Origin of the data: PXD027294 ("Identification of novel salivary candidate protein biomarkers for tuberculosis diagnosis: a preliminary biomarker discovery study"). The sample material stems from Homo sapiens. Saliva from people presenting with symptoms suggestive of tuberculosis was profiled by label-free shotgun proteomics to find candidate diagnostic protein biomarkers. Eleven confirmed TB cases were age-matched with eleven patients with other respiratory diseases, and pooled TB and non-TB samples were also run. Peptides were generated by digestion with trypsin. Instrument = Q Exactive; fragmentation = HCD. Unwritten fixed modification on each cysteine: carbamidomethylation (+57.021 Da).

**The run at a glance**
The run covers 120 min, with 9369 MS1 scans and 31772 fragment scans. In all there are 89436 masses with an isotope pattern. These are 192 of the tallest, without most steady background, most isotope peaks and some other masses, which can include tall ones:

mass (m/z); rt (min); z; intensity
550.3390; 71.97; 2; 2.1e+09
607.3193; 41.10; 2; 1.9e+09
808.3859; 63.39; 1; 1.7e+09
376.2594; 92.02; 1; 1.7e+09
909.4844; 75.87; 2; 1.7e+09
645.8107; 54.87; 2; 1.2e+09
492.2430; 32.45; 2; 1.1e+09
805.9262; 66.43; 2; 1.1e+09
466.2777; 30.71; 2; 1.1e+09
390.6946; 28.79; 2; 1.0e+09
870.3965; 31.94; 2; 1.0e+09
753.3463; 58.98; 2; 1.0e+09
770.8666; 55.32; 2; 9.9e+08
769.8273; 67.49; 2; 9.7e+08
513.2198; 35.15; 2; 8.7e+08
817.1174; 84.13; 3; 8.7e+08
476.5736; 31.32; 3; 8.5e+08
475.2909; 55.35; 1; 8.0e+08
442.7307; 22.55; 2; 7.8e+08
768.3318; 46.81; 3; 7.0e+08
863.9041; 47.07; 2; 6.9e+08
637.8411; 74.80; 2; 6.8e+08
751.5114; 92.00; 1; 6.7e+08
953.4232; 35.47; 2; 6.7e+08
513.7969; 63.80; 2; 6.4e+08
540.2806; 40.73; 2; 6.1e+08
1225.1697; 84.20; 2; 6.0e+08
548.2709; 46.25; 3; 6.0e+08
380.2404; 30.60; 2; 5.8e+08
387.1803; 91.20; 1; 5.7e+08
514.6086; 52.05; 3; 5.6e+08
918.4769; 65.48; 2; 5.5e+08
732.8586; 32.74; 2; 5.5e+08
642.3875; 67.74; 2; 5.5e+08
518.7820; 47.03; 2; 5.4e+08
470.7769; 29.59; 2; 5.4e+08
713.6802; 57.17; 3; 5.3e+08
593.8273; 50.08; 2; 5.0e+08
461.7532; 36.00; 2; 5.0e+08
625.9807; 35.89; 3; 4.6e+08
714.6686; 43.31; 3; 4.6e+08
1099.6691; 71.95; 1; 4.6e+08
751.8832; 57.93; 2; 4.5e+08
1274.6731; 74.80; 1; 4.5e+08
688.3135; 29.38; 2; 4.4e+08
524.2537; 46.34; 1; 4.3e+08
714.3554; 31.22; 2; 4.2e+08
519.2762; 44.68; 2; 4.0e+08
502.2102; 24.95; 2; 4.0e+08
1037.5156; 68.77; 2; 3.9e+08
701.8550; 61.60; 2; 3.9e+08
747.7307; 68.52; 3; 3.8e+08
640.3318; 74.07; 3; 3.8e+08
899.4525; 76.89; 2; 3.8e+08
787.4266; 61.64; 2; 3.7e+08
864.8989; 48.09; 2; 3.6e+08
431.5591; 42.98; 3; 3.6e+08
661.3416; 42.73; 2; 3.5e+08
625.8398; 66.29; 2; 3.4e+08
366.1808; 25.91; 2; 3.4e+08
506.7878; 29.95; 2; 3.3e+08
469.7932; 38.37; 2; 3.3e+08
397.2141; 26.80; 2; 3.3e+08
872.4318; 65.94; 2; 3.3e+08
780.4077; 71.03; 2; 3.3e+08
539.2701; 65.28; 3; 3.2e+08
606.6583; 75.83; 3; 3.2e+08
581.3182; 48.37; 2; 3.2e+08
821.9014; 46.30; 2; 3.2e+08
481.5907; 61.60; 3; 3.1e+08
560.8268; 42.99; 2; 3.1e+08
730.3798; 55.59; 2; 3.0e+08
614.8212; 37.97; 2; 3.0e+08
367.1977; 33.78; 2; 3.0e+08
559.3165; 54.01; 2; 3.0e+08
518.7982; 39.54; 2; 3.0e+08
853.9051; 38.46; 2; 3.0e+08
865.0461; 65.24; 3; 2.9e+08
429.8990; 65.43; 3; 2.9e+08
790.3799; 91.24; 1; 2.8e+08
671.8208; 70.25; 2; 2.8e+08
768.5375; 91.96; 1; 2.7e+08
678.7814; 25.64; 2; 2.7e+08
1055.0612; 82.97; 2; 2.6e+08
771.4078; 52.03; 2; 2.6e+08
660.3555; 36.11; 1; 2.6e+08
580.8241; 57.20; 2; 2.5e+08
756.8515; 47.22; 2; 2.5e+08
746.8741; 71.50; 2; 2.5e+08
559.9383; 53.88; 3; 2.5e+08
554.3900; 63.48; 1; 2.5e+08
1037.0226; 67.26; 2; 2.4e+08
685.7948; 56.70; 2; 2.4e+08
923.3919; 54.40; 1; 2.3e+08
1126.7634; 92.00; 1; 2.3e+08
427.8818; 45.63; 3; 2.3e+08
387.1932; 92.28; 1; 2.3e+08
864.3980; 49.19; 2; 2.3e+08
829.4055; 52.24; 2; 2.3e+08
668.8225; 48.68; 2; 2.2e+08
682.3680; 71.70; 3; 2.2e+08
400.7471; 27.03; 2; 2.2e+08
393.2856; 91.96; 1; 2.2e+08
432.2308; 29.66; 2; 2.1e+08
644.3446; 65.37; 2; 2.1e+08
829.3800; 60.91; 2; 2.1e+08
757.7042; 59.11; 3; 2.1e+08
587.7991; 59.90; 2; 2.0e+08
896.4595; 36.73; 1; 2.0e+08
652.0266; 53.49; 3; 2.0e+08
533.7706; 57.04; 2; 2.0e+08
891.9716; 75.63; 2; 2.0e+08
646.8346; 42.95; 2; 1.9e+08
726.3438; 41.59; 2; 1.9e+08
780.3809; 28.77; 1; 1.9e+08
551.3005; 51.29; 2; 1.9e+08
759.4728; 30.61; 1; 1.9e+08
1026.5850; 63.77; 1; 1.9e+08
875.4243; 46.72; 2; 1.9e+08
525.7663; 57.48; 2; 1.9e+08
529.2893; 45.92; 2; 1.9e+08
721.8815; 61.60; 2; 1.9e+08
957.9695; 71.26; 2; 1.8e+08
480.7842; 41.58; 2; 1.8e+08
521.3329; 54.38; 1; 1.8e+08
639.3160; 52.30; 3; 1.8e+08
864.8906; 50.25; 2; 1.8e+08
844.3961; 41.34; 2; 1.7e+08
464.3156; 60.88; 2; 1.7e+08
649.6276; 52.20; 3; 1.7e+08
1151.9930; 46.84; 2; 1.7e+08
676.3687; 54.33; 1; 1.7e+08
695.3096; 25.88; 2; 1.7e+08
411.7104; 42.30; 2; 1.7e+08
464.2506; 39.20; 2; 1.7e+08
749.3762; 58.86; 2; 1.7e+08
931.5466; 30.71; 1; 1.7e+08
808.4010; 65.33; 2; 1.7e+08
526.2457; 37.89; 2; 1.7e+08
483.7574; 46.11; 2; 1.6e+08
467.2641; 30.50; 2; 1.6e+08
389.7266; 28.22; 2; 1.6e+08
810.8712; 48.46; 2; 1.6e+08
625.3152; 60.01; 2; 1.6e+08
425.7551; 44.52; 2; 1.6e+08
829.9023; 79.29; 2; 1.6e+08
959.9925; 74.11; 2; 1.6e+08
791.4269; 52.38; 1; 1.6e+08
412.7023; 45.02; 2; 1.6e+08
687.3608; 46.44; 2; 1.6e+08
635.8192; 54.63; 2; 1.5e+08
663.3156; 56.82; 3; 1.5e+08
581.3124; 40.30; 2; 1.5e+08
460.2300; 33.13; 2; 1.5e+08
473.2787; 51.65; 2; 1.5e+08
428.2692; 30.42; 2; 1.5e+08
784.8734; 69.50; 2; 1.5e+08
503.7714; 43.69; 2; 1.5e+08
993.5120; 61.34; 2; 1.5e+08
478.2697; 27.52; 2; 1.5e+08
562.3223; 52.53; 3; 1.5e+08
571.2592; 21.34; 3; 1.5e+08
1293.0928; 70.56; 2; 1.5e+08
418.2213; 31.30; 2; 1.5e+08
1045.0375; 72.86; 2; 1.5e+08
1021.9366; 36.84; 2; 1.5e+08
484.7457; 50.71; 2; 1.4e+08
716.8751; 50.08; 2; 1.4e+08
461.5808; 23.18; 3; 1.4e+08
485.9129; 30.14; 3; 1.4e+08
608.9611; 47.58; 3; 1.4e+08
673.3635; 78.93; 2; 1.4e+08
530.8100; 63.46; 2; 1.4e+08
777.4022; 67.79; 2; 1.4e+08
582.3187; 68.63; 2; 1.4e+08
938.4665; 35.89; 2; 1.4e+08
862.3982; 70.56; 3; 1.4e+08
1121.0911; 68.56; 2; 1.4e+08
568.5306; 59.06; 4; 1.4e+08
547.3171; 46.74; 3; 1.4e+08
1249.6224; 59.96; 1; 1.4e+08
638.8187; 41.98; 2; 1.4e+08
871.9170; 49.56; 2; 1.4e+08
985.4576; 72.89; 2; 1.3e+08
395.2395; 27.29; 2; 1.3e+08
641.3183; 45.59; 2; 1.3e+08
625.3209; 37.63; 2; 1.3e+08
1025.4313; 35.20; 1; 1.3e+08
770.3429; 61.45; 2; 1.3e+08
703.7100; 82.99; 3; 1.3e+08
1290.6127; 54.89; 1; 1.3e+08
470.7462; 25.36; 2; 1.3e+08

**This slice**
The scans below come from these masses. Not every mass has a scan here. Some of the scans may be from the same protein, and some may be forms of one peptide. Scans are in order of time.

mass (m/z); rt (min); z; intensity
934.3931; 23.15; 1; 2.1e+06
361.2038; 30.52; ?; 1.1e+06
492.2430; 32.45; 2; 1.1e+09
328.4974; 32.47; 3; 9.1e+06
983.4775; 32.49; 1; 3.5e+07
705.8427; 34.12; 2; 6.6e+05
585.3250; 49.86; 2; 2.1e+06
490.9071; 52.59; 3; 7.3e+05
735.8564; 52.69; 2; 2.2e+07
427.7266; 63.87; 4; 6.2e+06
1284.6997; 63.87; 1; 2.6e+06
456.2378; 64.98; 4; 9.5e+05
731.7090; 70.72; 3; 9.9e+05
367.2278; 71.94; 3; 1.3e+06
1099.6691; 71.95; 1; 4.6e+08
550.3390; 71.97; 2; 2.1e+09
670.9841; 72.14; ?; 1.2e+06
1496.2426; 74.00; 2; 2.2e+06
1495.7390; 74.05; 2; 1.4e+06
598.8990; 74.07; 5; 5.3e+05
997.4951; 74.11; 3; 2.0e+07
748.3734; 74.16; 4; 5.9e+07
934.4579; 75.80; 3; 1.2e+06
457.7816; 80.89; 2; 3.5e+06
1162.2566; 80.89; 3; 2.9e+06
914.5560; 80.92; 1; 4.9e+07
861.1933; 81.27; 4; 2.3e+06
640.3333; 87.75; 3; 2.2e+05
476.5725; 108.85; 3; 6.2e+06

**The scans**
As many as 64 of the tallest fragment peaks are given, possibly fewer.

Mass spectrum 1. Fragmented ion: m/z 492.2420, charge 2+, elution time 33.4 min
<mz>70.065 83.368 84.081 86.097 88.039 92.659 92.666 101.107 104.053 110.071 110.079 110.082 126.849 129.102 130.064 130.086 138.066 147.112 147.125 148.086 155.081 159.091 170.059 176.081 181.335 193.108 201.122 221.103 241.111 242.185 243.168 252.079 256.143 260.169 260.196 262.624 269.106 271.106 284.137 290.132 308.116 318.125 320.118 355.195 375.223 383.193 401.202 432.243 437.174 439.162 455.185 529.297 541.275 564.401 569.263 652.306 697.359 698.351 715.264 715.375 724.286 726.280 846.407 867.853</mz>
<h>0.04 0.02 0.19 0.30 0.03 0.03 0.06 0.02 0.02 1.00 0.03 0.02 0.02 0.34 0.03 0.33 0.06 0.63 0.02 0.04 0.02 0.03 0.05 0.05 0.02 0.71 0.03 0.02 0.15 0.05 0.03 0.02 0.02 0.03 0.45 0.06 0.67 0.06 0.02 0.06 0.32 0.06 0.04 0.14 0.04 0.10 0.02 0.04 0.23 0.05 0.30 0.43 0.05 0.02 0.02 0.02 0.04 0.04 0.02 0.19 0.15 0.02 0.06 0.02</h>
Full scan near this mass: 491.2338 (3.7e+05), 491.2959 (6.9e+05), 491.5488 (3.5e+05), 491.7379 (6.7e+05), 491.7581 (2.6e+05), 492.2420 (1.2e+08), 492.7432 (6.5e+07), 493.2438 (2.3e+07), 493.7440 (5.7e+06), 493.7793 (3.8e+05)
Best hit: HMWPGDIK - 99%
Peak annotations:
110.071 immonium H
269.106 b2
147.112 y1
260.196 y2
529.297 y5
129.102 y1-H2O
130.086 y1-NH3
86.097 immonium L/I
455.185 b3
437.174 b3-H2O
84.081 immonium K-NH3
715.375 y6
724.286 b6
241.111 a2
383.193 PGDI internal
318.125 MW internal
290.132 MW-CO internal
242.185 y2-H2O
698.351 y6-NH3
70.065 immonium P
697.359 y6-H2O
432.243 y4
375.223 y3
159.091 immonium W
88.039 immonium D
243.168 y2-NH3
101.107 immonium K
155.081 PG internal
256.143 WP-CO internal
104.053 immonium M
284.137 WP internal

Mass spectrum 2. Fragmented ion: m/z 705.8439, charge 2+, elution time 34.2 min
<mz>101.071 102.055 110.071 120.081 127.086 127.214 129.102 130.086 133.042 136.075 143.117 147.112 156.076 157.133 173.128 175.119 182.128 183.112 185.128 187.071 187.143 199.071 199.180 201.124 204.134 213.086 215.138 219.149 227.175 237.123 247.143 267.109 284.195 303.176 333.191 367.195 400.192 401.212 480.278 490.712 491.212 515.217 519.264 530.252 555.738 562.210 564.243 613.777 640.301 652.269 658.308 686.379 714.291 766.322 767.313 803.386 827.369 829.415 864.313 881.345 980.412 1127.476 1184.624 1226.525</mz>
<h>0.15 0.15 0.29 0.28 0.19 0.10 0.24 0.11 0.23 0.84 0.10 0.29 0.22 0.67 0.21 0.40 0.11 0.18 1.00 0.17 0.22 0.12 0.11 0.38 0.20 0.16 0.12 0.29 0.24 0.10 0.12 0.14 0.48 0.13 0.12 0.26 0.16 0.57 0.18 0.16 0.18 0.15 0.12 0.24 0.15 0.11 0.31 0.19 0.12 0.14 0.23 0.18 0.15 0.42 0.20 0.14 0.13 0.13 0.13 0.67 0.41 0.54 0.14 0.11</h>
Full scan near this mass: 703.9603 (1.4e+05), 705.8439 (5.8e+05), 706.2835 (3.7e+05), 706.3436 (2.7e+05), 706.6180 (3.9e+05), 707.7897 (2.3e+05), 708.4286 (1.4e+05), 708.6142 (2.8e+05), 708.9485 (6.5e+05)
Best hit: ALVFVDNHDN(-nh3)QR - 70%; ALVFVDNHDNQ(-nh3)R - 5%
Positional isomers that this scan does not fully resolve.
Peak annotations under the best match:
185.128 b2
157.133 a2
881.345 y7
1127.476 y9
284.195 b3
766.322 y6
980.412 y8
175.119 y1
564.243 y9++
110.071 immonium H
219.149 VF-CO internal
120.081 immonium F
613.777 y10++
491.212 y8++ isotope
400.192 y3
490.712 y8++
515.217 y4
101.071 immonium Q
652.269 y5
864.313 y7-NH3
303.176 y2
247.143 VF internal

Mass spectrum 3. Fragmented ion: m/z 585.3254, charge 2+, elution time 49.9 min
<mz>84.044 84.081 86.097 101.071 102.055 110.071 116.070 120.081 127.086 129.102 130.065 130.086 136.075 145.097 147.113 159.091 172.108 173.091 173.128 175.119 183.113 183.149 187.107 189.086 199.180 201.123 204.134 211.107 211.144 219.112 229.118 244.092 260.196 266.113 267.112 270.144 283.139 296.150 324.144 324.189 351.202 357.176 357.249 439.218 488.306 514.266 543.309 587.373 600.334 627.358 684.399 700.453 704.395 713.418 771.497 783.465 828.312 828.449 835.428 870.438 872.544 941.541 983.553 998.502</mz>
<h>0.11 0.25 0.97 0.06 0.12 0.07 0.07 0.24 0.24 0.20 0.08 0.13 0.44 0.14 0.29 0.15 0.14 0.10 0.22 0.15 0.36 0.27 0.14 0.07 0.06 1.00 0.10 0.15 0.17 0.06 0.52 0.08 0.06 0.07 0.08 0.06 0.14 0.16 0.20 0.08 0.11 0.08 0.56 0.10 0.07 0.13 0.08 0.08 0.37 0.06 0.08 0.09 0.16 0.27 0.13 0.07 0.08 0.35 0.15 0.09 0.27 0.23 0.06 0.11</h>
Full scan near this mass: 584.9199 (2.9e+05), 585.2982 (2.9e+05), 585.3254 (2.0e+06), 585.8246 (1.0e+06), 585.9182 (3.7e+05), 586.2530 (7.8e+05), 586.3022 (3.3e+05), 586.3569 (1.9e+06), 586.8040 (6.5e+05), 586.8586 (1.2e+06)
Best hit: EVIDLGGEPIK - 99%
Peak annotations:
201.123 a2
86.097 immonium L/I
357.249 y3
229.118 b2
600.334 y6
828.449 y8
147.113 y1
713.418 y7
183.149 PI-CO internal
84.081 immonium K-NH3
129.102 y1-H2O
211.144 PI internal
211.107 b2-H2O
130.086 y1-NH3
102.055 a1
84.044 immonium E-H2O
439.218 b4-H2O
357.176 LGGE internal
543.309 y5
324.189 b3-H2O
244.092 GGE internal
260.196 y2

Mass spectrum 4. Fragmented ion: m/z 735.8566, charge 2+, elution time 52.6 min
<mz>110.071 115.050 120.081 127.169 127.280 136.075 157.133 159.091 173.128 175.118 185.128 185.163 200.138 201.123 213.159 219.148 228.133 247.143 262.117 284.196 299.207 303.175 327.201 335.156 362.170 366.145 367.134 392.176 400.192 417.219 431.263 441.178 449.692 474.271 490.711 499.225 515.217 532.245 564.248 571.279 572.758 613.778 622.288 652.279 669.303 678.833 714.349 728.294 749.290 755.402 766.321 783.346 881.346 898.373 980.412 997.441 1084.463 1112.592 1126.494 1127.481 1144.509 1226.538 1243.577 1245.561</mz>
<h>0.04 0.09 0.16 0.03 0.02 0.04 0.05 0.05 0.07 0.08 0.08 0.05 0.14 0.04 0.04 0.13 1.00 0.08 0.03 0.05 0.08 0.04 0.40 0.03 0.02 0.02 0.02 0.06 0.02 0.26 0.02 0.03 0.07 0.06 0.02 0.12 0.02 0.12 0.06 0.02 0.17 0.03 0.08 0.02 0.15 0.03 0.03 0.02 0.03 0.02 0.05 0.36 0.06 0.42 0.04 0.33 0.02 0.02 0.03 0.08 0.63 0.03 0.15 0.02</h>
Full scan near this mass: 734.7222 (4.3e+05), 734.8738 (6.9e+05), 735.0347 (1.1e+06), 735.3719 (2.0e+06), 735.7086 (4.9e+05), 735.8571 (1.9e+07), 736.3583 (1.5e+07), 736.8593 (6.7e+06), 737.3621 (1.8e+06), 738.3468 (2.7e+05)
Best hit: (carb)-ALVFVDNHDNQR - 90%
Peak annotations:
228.133 b2
1144.509 y9
898.373 y7
327.201 b3
783.346 y6
997.441 y8
417.219 y3
572.758 y9++
120.081 immonium F
669.303 y5
1243.577 y10
200.138 a2
219.148 VF-CO internal
532.245 y4
499.225 y8++
115.050 b1
299.207 a3
622.288 y10++
247.143 VF internal
1127.481 y9-NH3
175.118 y1
449.692 y7++
564.248 y9-NH3++
881.346 y7-NH3
392.176 y6++
474.271 b4
766.321 y6-NH3
185.163 LV-CO internal
980.412 y8-NH3
110.071 immonium H
213.159 LV internal
303.175 y2
678.833 y11++
613.778 y10-NH3++
441.178 y7-NH3++
1126.494 y9-H2O
400.192 y3-NH3
362.170 FVD internal
490.711 y8-NH3++
367.134 DNH internal
515.217 y4-NH3
652.279 y5-NH3

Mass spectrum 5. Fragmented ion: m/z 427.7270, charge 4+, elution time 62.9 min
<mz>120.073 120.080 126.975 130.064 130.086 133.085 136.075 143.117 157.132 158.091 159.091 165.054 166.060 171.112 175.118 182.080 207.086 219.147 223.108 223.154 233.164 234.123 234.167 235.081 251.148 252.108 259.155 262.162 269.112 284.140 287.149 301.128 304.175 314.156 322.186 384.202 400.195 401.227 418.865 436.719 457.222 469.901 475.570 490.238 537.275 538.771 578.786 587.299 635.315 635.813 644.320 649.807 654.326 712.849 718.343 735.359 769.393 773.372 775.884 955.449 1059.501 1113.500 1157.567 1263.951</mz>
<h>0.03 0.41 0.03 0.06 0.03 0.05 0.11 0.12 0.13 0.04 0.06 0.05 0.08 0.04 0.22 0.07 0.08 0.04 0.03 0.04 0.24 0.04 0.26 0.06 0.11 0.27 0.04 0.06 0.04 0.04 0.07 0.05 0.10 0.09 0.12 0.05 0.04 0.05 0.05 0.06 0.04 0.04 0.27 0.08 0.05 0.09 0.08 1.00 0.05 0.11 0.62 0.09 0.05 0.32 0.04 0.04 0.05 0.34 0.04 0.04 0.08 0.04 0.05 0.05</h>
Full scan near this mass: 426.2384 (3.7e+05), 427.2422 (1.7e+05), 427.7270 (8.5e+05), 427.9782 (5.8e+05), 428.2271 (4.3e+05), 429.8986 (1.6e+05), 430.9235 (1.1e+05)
Best hit: VAIHNPFRPWWER - 99%
Peak annotations:
587.299 y8++
644.320 y9++
120.080 immonium F
773.372 y5
712.849 y10++
475.570 y10+++
252.108 HN internal
175.118 y1
143.117 a2
322.186 AIH internal
251.148 IH internal
304.175 FR internal
538.771 y7++
490.238 y3
578.786 y8-NH3++
159.091 immonium W
769.393 y11++
401.227 PFR internal
635.315 y9-H2O++
284.140 PW internal
223.154 IH-CO internal
158.091 y1-NH3
171.112 b2

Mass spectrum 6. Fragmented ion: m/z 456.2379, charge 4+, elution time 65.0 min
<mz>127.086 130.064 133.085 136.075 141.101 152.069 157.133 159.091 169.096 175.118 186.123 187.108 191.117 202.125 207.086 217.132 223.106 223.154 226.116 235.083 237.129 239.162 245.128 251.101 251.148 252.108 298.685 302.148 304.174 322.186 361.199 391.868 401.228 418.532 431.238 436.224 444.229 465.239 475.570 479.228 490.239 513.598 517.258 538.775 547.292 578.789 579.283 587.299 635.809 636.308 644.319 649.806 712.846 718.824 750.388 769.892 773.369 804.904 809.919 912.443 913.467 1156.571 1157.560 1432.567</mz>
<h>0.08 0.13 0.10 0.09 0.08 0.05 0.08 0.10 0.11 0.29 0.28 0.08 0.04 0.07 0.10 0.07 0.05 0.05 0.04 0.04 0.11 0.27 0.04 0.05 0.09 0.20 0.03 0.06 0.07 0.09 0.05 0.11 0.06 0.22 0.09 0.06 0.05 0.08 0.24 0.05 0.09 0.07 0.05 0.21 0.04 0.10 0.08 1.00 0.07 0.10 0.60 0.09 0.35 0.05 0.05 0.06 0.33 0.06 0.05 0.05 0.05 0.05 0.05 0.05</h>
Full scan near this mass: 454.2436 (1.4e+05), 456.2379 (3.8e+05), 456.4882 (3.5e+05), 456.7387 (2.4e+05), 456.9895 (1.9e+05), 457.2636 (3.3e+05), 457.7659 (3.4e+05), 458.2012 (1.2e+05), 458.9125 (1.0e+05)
Compared with scan 5, this peptide measures about 114.04 Da heavier. Shared peaks include scan 5's y1, y3, y5, y7++, y8++, y9++, y10++ and y10+++.
Best hit: NVAIHNPFRPWWER - 99%
Peak annotations:
587.299 y8++
644.319 y9++
712.846 y10++
773.369 y5
175.118 y1
186.123 a2
475.570 y10+++
538.775 y7++
252.108 HN internal
391.868 y8+++
159.091 immonium W
578.789 y8-NH3++
636.308 y9-NH3++ isotope
490.239 y3
322.186 AIH internal
251.148 IH internal
465.239 y6++
635.809 y9-NH3++
304.174 FR internal
217.132 PF-CO internal
804.904 y12++
401.228 PFR internal
1156.571 y8-NH3
223.154 IH-CO internal
912.443 y6-NH3
245.128 PF internal

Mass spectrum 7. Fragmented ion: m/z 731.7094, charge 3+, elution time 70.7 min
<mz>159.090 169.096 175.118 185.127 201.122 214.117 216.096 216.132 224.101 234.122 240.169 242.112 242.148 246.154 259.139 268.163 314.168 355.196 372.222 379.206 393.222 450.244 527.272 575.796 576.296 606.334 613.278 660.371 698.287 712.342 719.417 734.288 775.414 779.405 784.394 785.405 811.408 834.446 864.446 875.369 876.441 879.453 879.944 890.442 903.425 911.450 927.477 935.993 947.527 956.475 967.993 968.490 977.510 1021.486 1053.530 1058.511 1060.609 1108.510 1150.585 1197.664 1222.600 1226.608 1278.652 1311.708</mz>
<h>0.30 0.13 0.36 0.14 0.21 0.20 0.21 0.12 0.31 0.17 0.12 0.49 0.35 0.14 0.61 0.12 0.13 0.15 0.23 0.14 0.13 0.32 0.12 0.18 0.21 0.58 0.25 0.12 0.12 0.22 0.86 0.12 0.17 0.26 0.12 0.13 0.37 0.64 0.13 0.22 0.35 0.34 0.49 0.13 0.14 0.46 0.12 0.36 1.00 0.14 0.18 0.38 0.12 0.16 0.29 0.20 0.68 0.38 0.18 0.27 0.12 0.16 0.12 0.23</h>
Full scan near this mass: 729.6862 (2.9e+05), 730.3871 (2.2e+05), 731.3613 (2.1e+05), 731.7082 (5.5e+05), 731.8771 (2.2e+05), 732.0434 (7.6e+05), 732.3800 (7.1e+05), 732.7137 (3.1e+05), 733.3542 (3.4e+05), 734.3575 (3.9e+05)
Best hit: SK(carb)IAEYM(ox)NHLIDIGVAGFR - 90%
Peak annotations:
947.527 y9
719.417 y7
1060.609 y10
834.446 y8
259.139 b2
606.334 y6
242.112 b2-NH3
911.450 y16++
968.490 y17++ isotope
811.408 y14++
935.993 y17-CH4SO++
175.118 y1
879.453 y16-CH4SO++
450.244 y4
1053.530 y18++
1197.664 y11
779.405 y14-CH4SO++
1311.708 y12
372.222 b3
967.993 y17++
355.196 b3-NH3
379.206 y3
185.127 IA internal
314.168 IAE internal

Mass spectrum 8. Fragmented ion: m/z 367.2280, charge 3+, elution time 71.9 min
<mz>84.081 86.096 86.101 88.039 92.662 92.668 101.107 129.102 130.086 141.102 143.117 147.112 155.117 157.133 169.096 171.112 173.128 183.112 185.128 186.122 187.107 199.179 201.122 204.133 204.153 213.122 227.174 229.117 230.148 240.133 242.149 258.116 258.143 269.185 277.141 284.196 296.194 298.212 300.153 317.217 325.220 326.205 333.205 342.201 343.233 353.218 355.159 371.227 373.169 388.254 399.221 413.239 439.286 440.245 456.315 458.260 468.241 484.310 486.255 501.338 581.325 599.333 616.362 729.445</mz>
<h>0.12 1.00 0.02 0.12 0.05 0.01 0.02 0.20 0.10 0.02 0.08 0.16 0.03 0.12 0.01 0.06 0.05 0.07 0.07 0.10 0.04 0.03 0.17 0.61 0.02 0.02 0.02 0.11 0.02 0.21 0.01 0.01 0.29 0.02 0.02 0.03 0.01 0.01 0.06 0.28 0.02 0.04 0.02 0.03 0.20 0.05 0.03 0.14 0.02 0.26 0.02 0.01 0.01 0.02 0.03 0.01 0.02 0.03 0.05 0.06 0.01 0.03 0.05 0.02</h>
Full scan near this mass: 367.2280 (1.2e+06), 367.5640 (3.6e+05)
Best hit: LSGLLDLALGK - 99%
Peak annotations:
86.096 immonium L/I
204.133 y2
258.143 b3
317.217 y3
388.254 y4
240.133 b3-H2O
343.233 a4
129.102 y1-H2O
201.122 b2
147.112 y1
371.227 b4
84.081 immonium K-NH3
157.133 LA-CO internal
88.039 immonium D
229.117 LD internal
130.086 y1-NH3
186.122 y2-H2O
143.117 GL-CO internal
183.112 b2-H2O
185.128 LA internal
501.338 y5
171.112 GL internal
300.153 DLA internal
616.362 y6
353.218 b4-H2O
173.128 a2
187.107 y2-NH3
456.315 a5
484.310 b5
342.201 LLD internal
599.333 b6
284.196 GLL internal
199.179 LL-CO internal
399.221 GLLD internal
729.445 y7
227.174 LL internal
101.107 immonium K
230.148 a3
413.239 LDLA internal
242.149 ALG internal
298.212 LAL internal
581.325 b6-H2O

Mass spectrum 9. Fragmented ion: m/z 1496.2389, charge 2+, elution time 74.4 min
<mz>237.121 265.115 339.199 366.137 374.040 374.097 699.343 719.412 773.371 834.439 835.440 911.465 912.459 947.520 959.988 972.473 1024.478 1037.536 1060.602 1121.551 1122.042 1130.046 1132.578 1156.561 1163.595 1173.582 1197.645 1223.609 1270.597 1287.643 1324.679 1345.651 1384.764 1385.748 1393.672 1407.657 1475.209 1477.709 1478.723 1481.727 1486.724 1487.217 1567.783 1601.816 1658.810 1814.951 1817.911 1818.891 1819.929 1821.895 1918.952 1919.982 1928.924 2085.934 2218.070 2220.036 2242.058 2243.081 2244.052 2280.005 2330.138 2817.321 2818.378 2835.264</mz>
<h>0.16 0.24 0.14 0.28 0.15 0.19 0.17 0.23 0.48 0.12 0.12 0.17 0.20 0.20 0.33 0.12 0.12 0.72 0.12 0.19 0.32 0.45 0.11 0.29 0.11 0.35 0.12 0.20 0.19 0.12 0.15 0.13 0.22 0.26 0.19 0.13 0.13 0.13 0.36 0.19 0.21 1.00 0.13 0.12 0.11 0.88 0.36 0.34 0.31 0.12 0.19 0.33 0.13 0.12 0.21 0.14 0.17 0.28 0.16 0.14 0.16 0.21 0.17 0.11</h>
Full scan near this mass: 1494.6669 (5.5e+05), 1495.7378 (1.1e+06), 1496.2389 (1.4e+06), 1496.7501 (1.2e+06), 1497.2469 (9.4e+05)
Best hit: GFGGVQVSPPN(deam)ENVAIHNPFRPWWER - 45%; GFGGVQ(deam)VSPPNENVAIHNPFRPWWER - 25%
Positional isomers that this scan does not fully resolve.
Peak annotations under the best match:
1487.217 parent-H2O++
773.371 y5
1173.582 y8
1818.891 b18
1122.042 y18-NH3++
1156.561 y8-NH3
2243.081 y18-NH3
2817.321 b25
1223.609 y20++
912.459 y6-NH3
1270.597 y9-NH3
1121.551 y18-H2O++
2242.058 y18-H2O
911.465 y14++
2330.138 y19-NH3
1407.657 y10-NH3
1567.783 b16
1024.478 b11-NH3
1821.895 y14
1287.643 y9

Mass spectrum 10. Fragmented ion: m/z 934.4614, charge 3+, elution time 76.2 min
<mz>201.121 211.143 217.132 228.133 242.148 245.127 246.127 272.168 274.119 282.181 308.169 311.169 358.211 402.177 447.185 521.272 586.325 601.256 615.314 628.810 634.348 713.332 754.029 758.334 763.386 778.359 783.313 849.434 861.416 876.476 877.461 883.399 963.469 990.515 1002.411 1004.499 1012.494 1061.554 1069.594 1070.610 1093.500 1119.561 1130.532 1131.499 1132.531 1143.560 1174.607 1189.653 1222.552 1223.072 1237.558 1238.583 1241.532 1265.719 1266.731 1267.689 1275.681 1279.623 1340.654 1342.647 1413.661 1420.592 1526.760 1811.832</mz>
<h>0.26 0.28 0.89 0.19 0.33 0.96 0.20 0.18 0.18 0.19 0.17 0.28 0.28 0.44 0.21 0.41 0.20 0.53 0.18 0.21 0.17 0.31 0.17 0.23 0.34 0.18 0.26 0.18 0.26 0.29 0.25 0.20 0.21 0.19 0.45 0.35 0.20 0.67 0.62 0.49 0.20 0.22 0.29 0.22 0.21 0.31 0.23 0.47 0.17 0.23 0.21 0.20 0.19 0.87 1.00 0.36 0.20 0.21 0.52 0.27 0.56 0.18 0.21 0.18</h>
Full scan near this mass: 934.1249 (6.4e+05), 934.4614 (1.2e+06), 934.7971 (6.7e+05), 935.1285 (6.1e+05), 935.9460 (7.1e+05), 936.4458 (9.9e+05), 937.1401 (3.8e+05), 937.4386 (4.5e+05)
Best hit: PFIYQEVIDLGGEPIKSSDYFGNGR - 90%
Peak annotations:
245.127 b2
217.132 a2
1340.654 y12
1002.411 y9
521.272 b4
713.332 y6
1130.532 y10
358.211 b3
877.461 b7
1132.531 y21-NH3++
1012.494 y19++
1275.681 b11
990.515 b8
228.133 LGG internal
1811.832 y17
778.359 b6

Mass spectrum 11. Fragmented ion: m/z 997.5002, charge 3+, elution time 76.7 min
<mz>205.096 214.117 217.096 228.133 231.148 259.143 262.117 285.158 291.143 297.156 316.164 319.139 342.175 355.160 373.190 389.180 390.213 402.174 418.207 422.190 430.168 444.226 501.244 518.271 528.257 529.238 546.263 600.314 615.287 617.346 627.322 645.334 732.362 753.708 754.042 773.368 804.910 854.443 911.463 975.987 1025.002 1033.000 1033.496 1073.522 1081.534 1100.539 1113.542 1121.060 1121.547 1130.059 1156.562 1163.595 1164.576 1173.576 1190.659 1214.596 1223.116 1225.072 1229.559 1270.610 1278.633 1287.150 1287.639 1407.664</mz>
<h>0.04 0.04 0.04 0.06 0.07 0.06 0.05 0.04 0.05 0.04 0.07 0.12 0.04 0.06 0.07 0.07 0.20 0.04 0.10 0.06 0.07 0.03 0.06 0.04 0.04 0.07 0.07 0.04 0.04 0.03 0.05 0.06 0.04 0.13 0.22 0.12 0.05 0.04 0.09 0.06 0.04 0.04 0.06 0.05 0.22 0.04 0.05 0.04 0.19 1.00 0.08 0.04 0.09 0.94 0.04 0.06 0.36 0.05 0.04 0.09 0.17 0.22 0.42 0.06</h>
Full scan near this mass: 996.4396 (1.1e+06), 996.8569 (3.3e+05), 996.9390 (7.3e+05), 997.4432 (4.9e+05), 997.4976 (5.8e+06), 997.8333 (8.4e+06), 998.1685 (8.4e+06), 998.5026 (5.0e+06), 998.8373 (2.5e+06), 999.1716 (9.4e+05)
Best hit: GFGGVQVSPPNENVAIHNPFRPWWER - 99%
Peak annotations:
1130.059 y18++
1173.576 y8
1287.639 y9
1223.116 y20++
1287.150 y21++
1081.534 y17++
390.213 a5
1121.547 y18-NH3++
1278.633 y21-NH3++
773.368 y5
319.139 b4
418.207 b5
1164.576 y19-H2O++
911.463 y14++
1270.610 y9-NH3
1156.562 y8-NH3
546.263 b6
529.238 b6-NH3
228.133 VQ internal
645.334 b7
1033.496 y16++ isotope
1407.664 y10-NH3
1214.596 y20-NH3++
975.987 y15++
804.910 y12++
291.143 a4
262.117 b3
627.322 b7-H2O
854.443 y13++
518.271 a6
528.257 b6-H2O
732.362 b8
214.117 NV internal
205.096 b2
1033.000 y16++
342.175 GGVQ internal
1121.060 y18-H2O++
1100.539 b21-H2O++

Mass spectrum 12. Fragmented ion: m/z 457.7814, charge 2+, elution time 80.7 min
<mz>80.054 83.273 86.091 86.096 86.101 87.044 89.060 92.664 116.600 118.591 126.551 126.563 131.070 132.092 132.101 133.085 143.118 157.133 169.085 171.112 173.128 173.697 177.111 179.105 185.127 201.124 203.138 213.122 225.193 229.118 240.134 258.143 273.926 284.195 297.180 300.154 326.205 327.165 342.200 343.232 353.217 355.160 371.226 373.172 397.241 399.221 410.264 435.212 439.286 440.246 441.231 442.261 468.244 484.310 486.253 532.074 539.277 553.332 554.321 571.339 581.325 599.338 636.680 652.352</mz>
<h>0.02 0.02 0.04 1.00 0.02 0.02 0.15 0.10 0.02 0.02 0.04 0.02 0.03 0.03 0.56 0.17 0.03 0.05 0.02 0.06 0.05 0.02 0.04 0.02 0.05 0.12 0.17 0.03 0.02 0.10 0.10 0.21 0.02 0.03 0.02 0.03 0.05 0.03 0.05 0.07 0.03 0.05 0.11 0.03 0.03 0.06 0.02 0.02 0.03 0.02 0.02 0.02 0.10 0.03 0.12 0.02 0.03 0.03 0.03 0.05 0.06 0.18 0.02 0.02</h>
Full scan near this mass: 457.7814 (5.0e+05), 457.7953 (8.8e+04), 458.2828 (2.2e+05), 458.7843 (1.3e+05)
Against scan 8, this peptide measures about 185.11 Da lighter. The peaks in common include scan 8's b2, b3, b4, b5 and b6. Shifted by that mass: scan 8's y3 to 132.101 (y1 here), y4 to 203.138 (y2 here).
Best hit: LSGLLDLAL - 99%
Peak annotations:
86.096 immonium L/I
132.101 y1
258.143 b3
599.338 b6
203.138 y2
201.124 b2
371.226 b4
229.118 LD internal
240.134 b3-H2O
343.232 a4
581.325 b6-H2O
171.112 GL internal
399.221 GLLD internal
571.339 a6
173.128 a2
342.200 LLD internal
185.127 y2-H2O
300.154 DLA internal
284.195 GLL internal
143.118 GL-CO internal
484.310 b5
353.217 b4-H2O

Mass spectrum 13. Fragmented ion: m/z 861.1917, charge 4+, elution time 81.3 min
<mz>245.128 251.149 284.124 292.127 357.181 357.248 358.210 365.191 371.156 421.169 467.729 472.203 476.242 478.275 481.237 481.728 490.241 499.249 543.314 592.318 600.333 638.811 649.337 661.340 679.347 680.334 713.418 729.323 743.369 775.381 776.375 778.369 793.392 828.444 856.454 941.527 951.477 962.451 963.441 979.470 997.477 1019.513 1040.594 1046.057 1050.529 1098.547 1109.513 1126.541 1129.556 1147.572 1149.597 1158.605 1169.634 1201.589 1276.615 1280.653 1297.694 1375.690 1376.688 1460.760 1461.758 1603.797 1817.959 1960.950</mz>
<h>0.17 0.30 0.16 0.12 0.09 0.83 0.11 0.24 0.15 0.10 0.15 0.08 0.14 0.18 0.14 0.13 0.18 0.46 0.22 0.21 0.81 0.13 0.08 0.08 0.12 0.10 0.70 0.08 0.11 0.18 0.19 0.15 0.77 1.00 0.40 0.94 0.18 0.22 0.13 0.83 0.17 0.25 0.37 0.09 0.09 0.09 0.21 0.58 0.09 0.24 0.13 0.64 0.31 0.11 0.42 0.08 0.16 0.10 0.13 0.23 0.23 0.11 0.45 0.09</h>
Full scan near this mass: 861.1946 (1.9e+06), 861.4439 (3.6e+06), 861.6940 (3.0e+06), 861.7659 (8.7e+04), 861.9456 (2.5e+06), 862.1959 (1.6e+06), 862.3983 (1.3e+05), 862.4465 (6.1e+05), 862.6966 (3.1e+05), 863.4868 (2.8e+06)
Compared with scan 3, the neutral mass is about 2272.10 Da heavier. Shared peaks include scan 3's y3, y5, y6, y7 and y8.
Best hit: LHNLNSNWFPEGSKPFIYQEVIDLGGEPIK - 99%
Peak annotations:
828.444 y8
941.527 y9
979.470 b8
357.248 y3
600.333 y6
793.392 b7
713.418 y7
1158.605 y21++
1126.541 b9
499.249 PEGSK internal
1817.959 y16
1040.594 y10
1169.634 y11
251.149 b2
365.191 b3
1461.758 y13 isotope
1460.760 y13
962.451 b8-NH3
543.314 y5
592.318 b5
1109.513 b9-NH3
775.381 b7-H2O
951.477 a8
478.275 b4
490.241 b8++
245.128 FP internal
1297.694 y12
284.124 PEG internal
778.369 PFIYQE internal
371.156 PEGS internal
481.237 b8-H2O++
1149.597 y21-H2O++
481.728 b8-NH3++
679.347 b6
292.127 YQ internal
358.210 PFI internal
421.169 YQE internal
1098.547 a9
649.337 PFIYQ internal

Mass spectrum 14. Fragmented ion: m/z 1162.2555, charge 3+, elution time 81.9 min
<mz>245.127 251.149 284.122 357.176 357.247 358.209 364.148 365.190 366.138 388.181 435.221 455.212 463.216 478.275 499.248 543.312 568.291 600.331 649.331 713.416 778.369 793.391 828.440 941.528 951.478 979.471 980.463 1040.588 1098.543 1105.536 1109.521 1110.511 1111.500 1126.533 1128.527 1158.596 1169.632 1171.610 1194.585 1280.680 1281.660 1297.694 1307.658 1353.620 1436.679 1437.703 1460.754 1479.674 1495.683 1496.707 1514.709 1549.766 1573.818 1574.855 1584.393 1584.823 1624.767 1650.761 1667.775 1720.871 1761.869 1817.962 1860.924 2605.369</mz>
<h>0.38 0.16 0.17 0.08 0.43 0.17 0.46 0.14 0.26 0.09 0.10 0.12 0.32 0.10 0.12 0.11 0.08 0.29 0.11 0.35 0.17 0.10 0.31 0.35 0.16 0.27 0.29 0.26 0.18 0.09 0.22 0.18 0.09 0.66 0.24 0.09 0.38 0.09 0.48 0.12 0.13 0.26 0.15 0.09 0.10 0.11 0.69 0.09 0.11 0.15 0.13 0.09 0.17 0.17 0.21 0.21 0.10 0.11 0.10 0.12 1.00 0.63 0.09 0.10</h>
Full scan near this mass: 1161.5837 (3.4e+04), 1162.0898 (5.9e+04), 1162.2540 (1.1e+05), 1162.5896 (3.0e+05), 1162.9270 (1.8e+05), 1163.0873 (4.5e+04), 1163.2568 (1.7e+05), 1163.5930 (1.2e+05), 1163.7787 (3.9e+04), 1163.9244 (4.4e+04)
Best hit: unidentified

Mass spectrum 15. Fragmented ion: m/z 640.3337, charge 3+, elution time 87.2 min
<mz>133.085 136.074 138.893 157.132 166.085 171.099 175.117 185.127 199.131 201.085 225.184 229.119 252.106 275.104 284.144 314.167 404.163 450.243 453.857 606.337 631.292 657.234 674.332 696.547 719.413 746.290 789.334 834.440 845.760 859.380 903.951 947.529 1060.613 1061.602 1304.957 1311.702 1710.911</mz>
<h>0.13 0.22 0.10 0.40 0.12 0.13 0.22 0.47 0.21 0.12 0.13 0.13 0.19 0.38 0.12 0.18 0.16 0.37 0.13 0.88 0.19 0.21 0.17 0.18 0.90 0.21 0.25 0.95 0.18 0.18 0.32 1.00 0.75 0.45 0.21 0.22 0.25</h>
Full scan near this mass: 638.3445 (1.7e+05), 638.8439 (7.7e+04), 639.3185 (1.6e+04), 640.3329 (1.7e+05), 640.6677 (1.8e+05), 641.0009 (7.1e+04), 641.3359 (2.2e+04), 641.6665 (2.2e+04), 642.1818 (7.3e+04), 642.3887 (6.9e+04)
Compared with scan 7, the neutral mass is about 274.13 Da lighter. Recurring here: that scan's y1, y4, y6, y7, y8, y9, y10 and y12.
Best hit: IAEYMNHLIDIGVAGFR - 99%
Peak annotations:
947.529 y9
834.440 y8
719.413 y7
606.337 y6
1060.613 y10
185.127 b2
157.132 a2
450.243 y4
136.074 immonium Y
175.117 y1
1311.702 y12
252.106 NH internal
314.167 b3
859.380 b7
201.085 AE internal

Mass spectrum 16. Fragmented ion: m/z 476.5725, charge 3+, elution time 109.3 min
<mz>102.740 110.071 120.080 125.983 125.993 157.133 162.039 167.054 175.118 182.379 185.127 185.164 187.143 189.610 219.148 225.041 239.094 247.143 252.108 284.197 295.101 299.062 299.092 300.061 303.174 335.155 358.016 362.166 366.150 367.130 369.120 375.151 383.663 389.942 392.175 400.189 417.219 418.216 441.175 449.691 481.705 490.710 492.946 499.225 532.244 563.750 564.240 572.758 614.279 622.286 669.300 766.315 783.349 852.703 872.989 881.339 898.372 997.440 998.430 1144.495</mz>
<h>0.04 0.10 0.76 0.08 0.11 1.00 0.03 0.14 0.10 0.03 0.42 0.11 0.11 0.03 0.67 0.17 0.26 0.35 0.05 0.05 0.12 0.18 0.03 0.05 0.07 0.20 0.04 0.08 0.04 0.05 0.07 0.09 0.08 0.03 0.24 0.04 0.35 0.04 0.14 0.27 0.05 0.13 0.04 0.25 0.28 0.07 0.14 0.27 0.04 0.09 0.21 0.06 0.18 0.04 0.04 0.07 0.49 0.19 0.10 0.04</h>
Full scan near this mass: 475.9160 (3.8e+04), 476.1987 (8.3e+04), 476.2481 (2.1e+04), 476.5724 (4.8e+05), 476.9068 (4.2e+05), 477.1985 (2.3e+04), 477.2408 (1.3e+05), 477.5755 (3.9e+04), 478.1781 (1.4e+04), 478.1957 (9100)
Against scan 4, the neutral mass is about 43.00 Da lighter. Recurring here: scan 4's y6++, y7, y7++, y8, y8++, y9, y9++ and y10++. Shifted by that mass: scan 4's b2 to 185.127, b3 to 284.197.
Best hit: ALVFVDNHDNQR - 99%
Peak annotations:
157.133 a2
120.080 immonium F
219.148 VF-CO internal
898.372 y7
185.127 b2
247.143 VF internal
417.219 y3
532.244 y4
572.758 y9++
449.691 y7++
499.225 y8++
392.175 y6++
669.300 y5
335.155 y5++
997.440 y8
783.349 y6
564.240 y9-NH3++
441.175 y7-NH3++
490.710 y8-NH3++
110.071 immonium H
175.118 y1
622.286 y10++
362.166 FVD internal
383.663 y6-NH3++
563.750 y9-H2O++
881.339 y7-NH3
303.174 y2
766.315 y6-NH3
284.197 b3
252.108 NH internal
1144.495 y9
400.189 y3-NH3

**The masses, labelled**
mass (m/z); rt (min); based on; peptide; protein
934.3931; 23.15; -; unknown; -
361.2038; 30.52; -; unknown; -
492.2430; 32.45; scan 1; HMWPGDIK; AMY1A (or a close relative)
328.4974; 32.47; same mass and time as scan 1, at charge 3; HMWPGDIK; AMY1A (or a close relative)
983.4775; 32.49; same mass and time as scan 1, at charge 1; HMWPGDIK; AMY1A (or a close relative)
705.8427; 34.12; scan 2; ALVFVDNHDN(-nh3)QR (uncertain); AMY1A (or a close relative), if the peptide is right
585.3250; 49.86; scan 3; EVIDLGGEPIK; AMY1A (or a close relative)
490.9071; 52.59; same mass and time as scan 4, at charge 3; (carb)-ALVFVDNHDNQR; AMY1A (or a close relative)
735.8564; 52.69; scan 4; (carb)-ALVFVDNHDNQR; AMY1A (or a close relative)
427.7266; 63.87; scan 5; VAIHNPFRPWWER; AMY1A (or a close relative)
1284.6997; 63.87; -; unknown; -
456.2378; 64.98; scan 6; NVAIHNPFRPWWER; AMY1A (or a close relative)
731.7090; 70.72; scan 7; SK(carb)IAEYM(ox)NHLIDIGVAGFR; AMY1A (or a close relative)
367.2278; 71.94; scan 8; LSGLLDLALGK; AMY1A
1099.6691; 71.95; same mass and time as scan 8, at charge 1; LSGLLDLALGK; AMY1A
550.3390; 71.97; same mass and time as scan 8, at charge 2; LSGLLDLALGK; AMY1A
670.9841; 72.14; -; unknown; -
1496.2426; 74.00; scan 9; GFGGVQVSPPN(deam)ENVAIHNPFRPWWER (only a guess); AMY1A (or a close relative), if the peptide is right
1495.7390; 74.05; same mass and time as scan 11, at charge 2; GFGGVQVSPPNENVAIHNPFRPWWER; AMY1A (or a close relative)
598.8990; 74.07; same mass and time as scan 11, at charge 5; GFGGVQVSPPNENVAIHNPFRPWWER; AMY1A (or a close relative)
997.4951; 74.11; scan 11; GFGGVQVSPPNENVAIHNPFRPWWER; AMY1A (or a close relative)
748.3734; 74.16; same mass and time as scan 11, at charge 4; GFGGVQVSPPNENVAIHNPFRPWWER; AMY1A (or a close relative)
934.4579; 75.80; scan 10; PFIYQEVIDLGGEPIKSSDYFGNGR; AMY1A (or a close relative)
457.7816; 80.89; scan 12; LSGLLDLAL; AMY1A
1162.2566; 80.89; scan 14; unknown; -
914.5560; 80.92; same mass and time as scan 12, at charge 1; LSGLLDLAL; AMY1A
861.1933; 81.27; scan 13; LHNLNSNWFPEGSKPFIYQEVIDLGGEPIK; AMY1A
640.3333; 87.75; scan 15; IAEYMNHLIDIGVAGFR; AMY1A (or a close relative)
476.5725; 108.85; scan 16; ALVFVDNHDNQR; AMY1A (or a close relative)

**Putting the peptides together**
- Scans 1, 3, 4, 5, 6, 7, 8, 10, 11, 12, 13, 15 and 16: 12 peptides of Alpha-amylase 1A (AMY1A, P0DUB6). These scans cover residues 51-76, 177-187, 192-210, 216-223, 229-267 and 307-318 of its 511 residues. 9 of the peptides could also come from a close relative. Scans 2 and 9 may belong here too.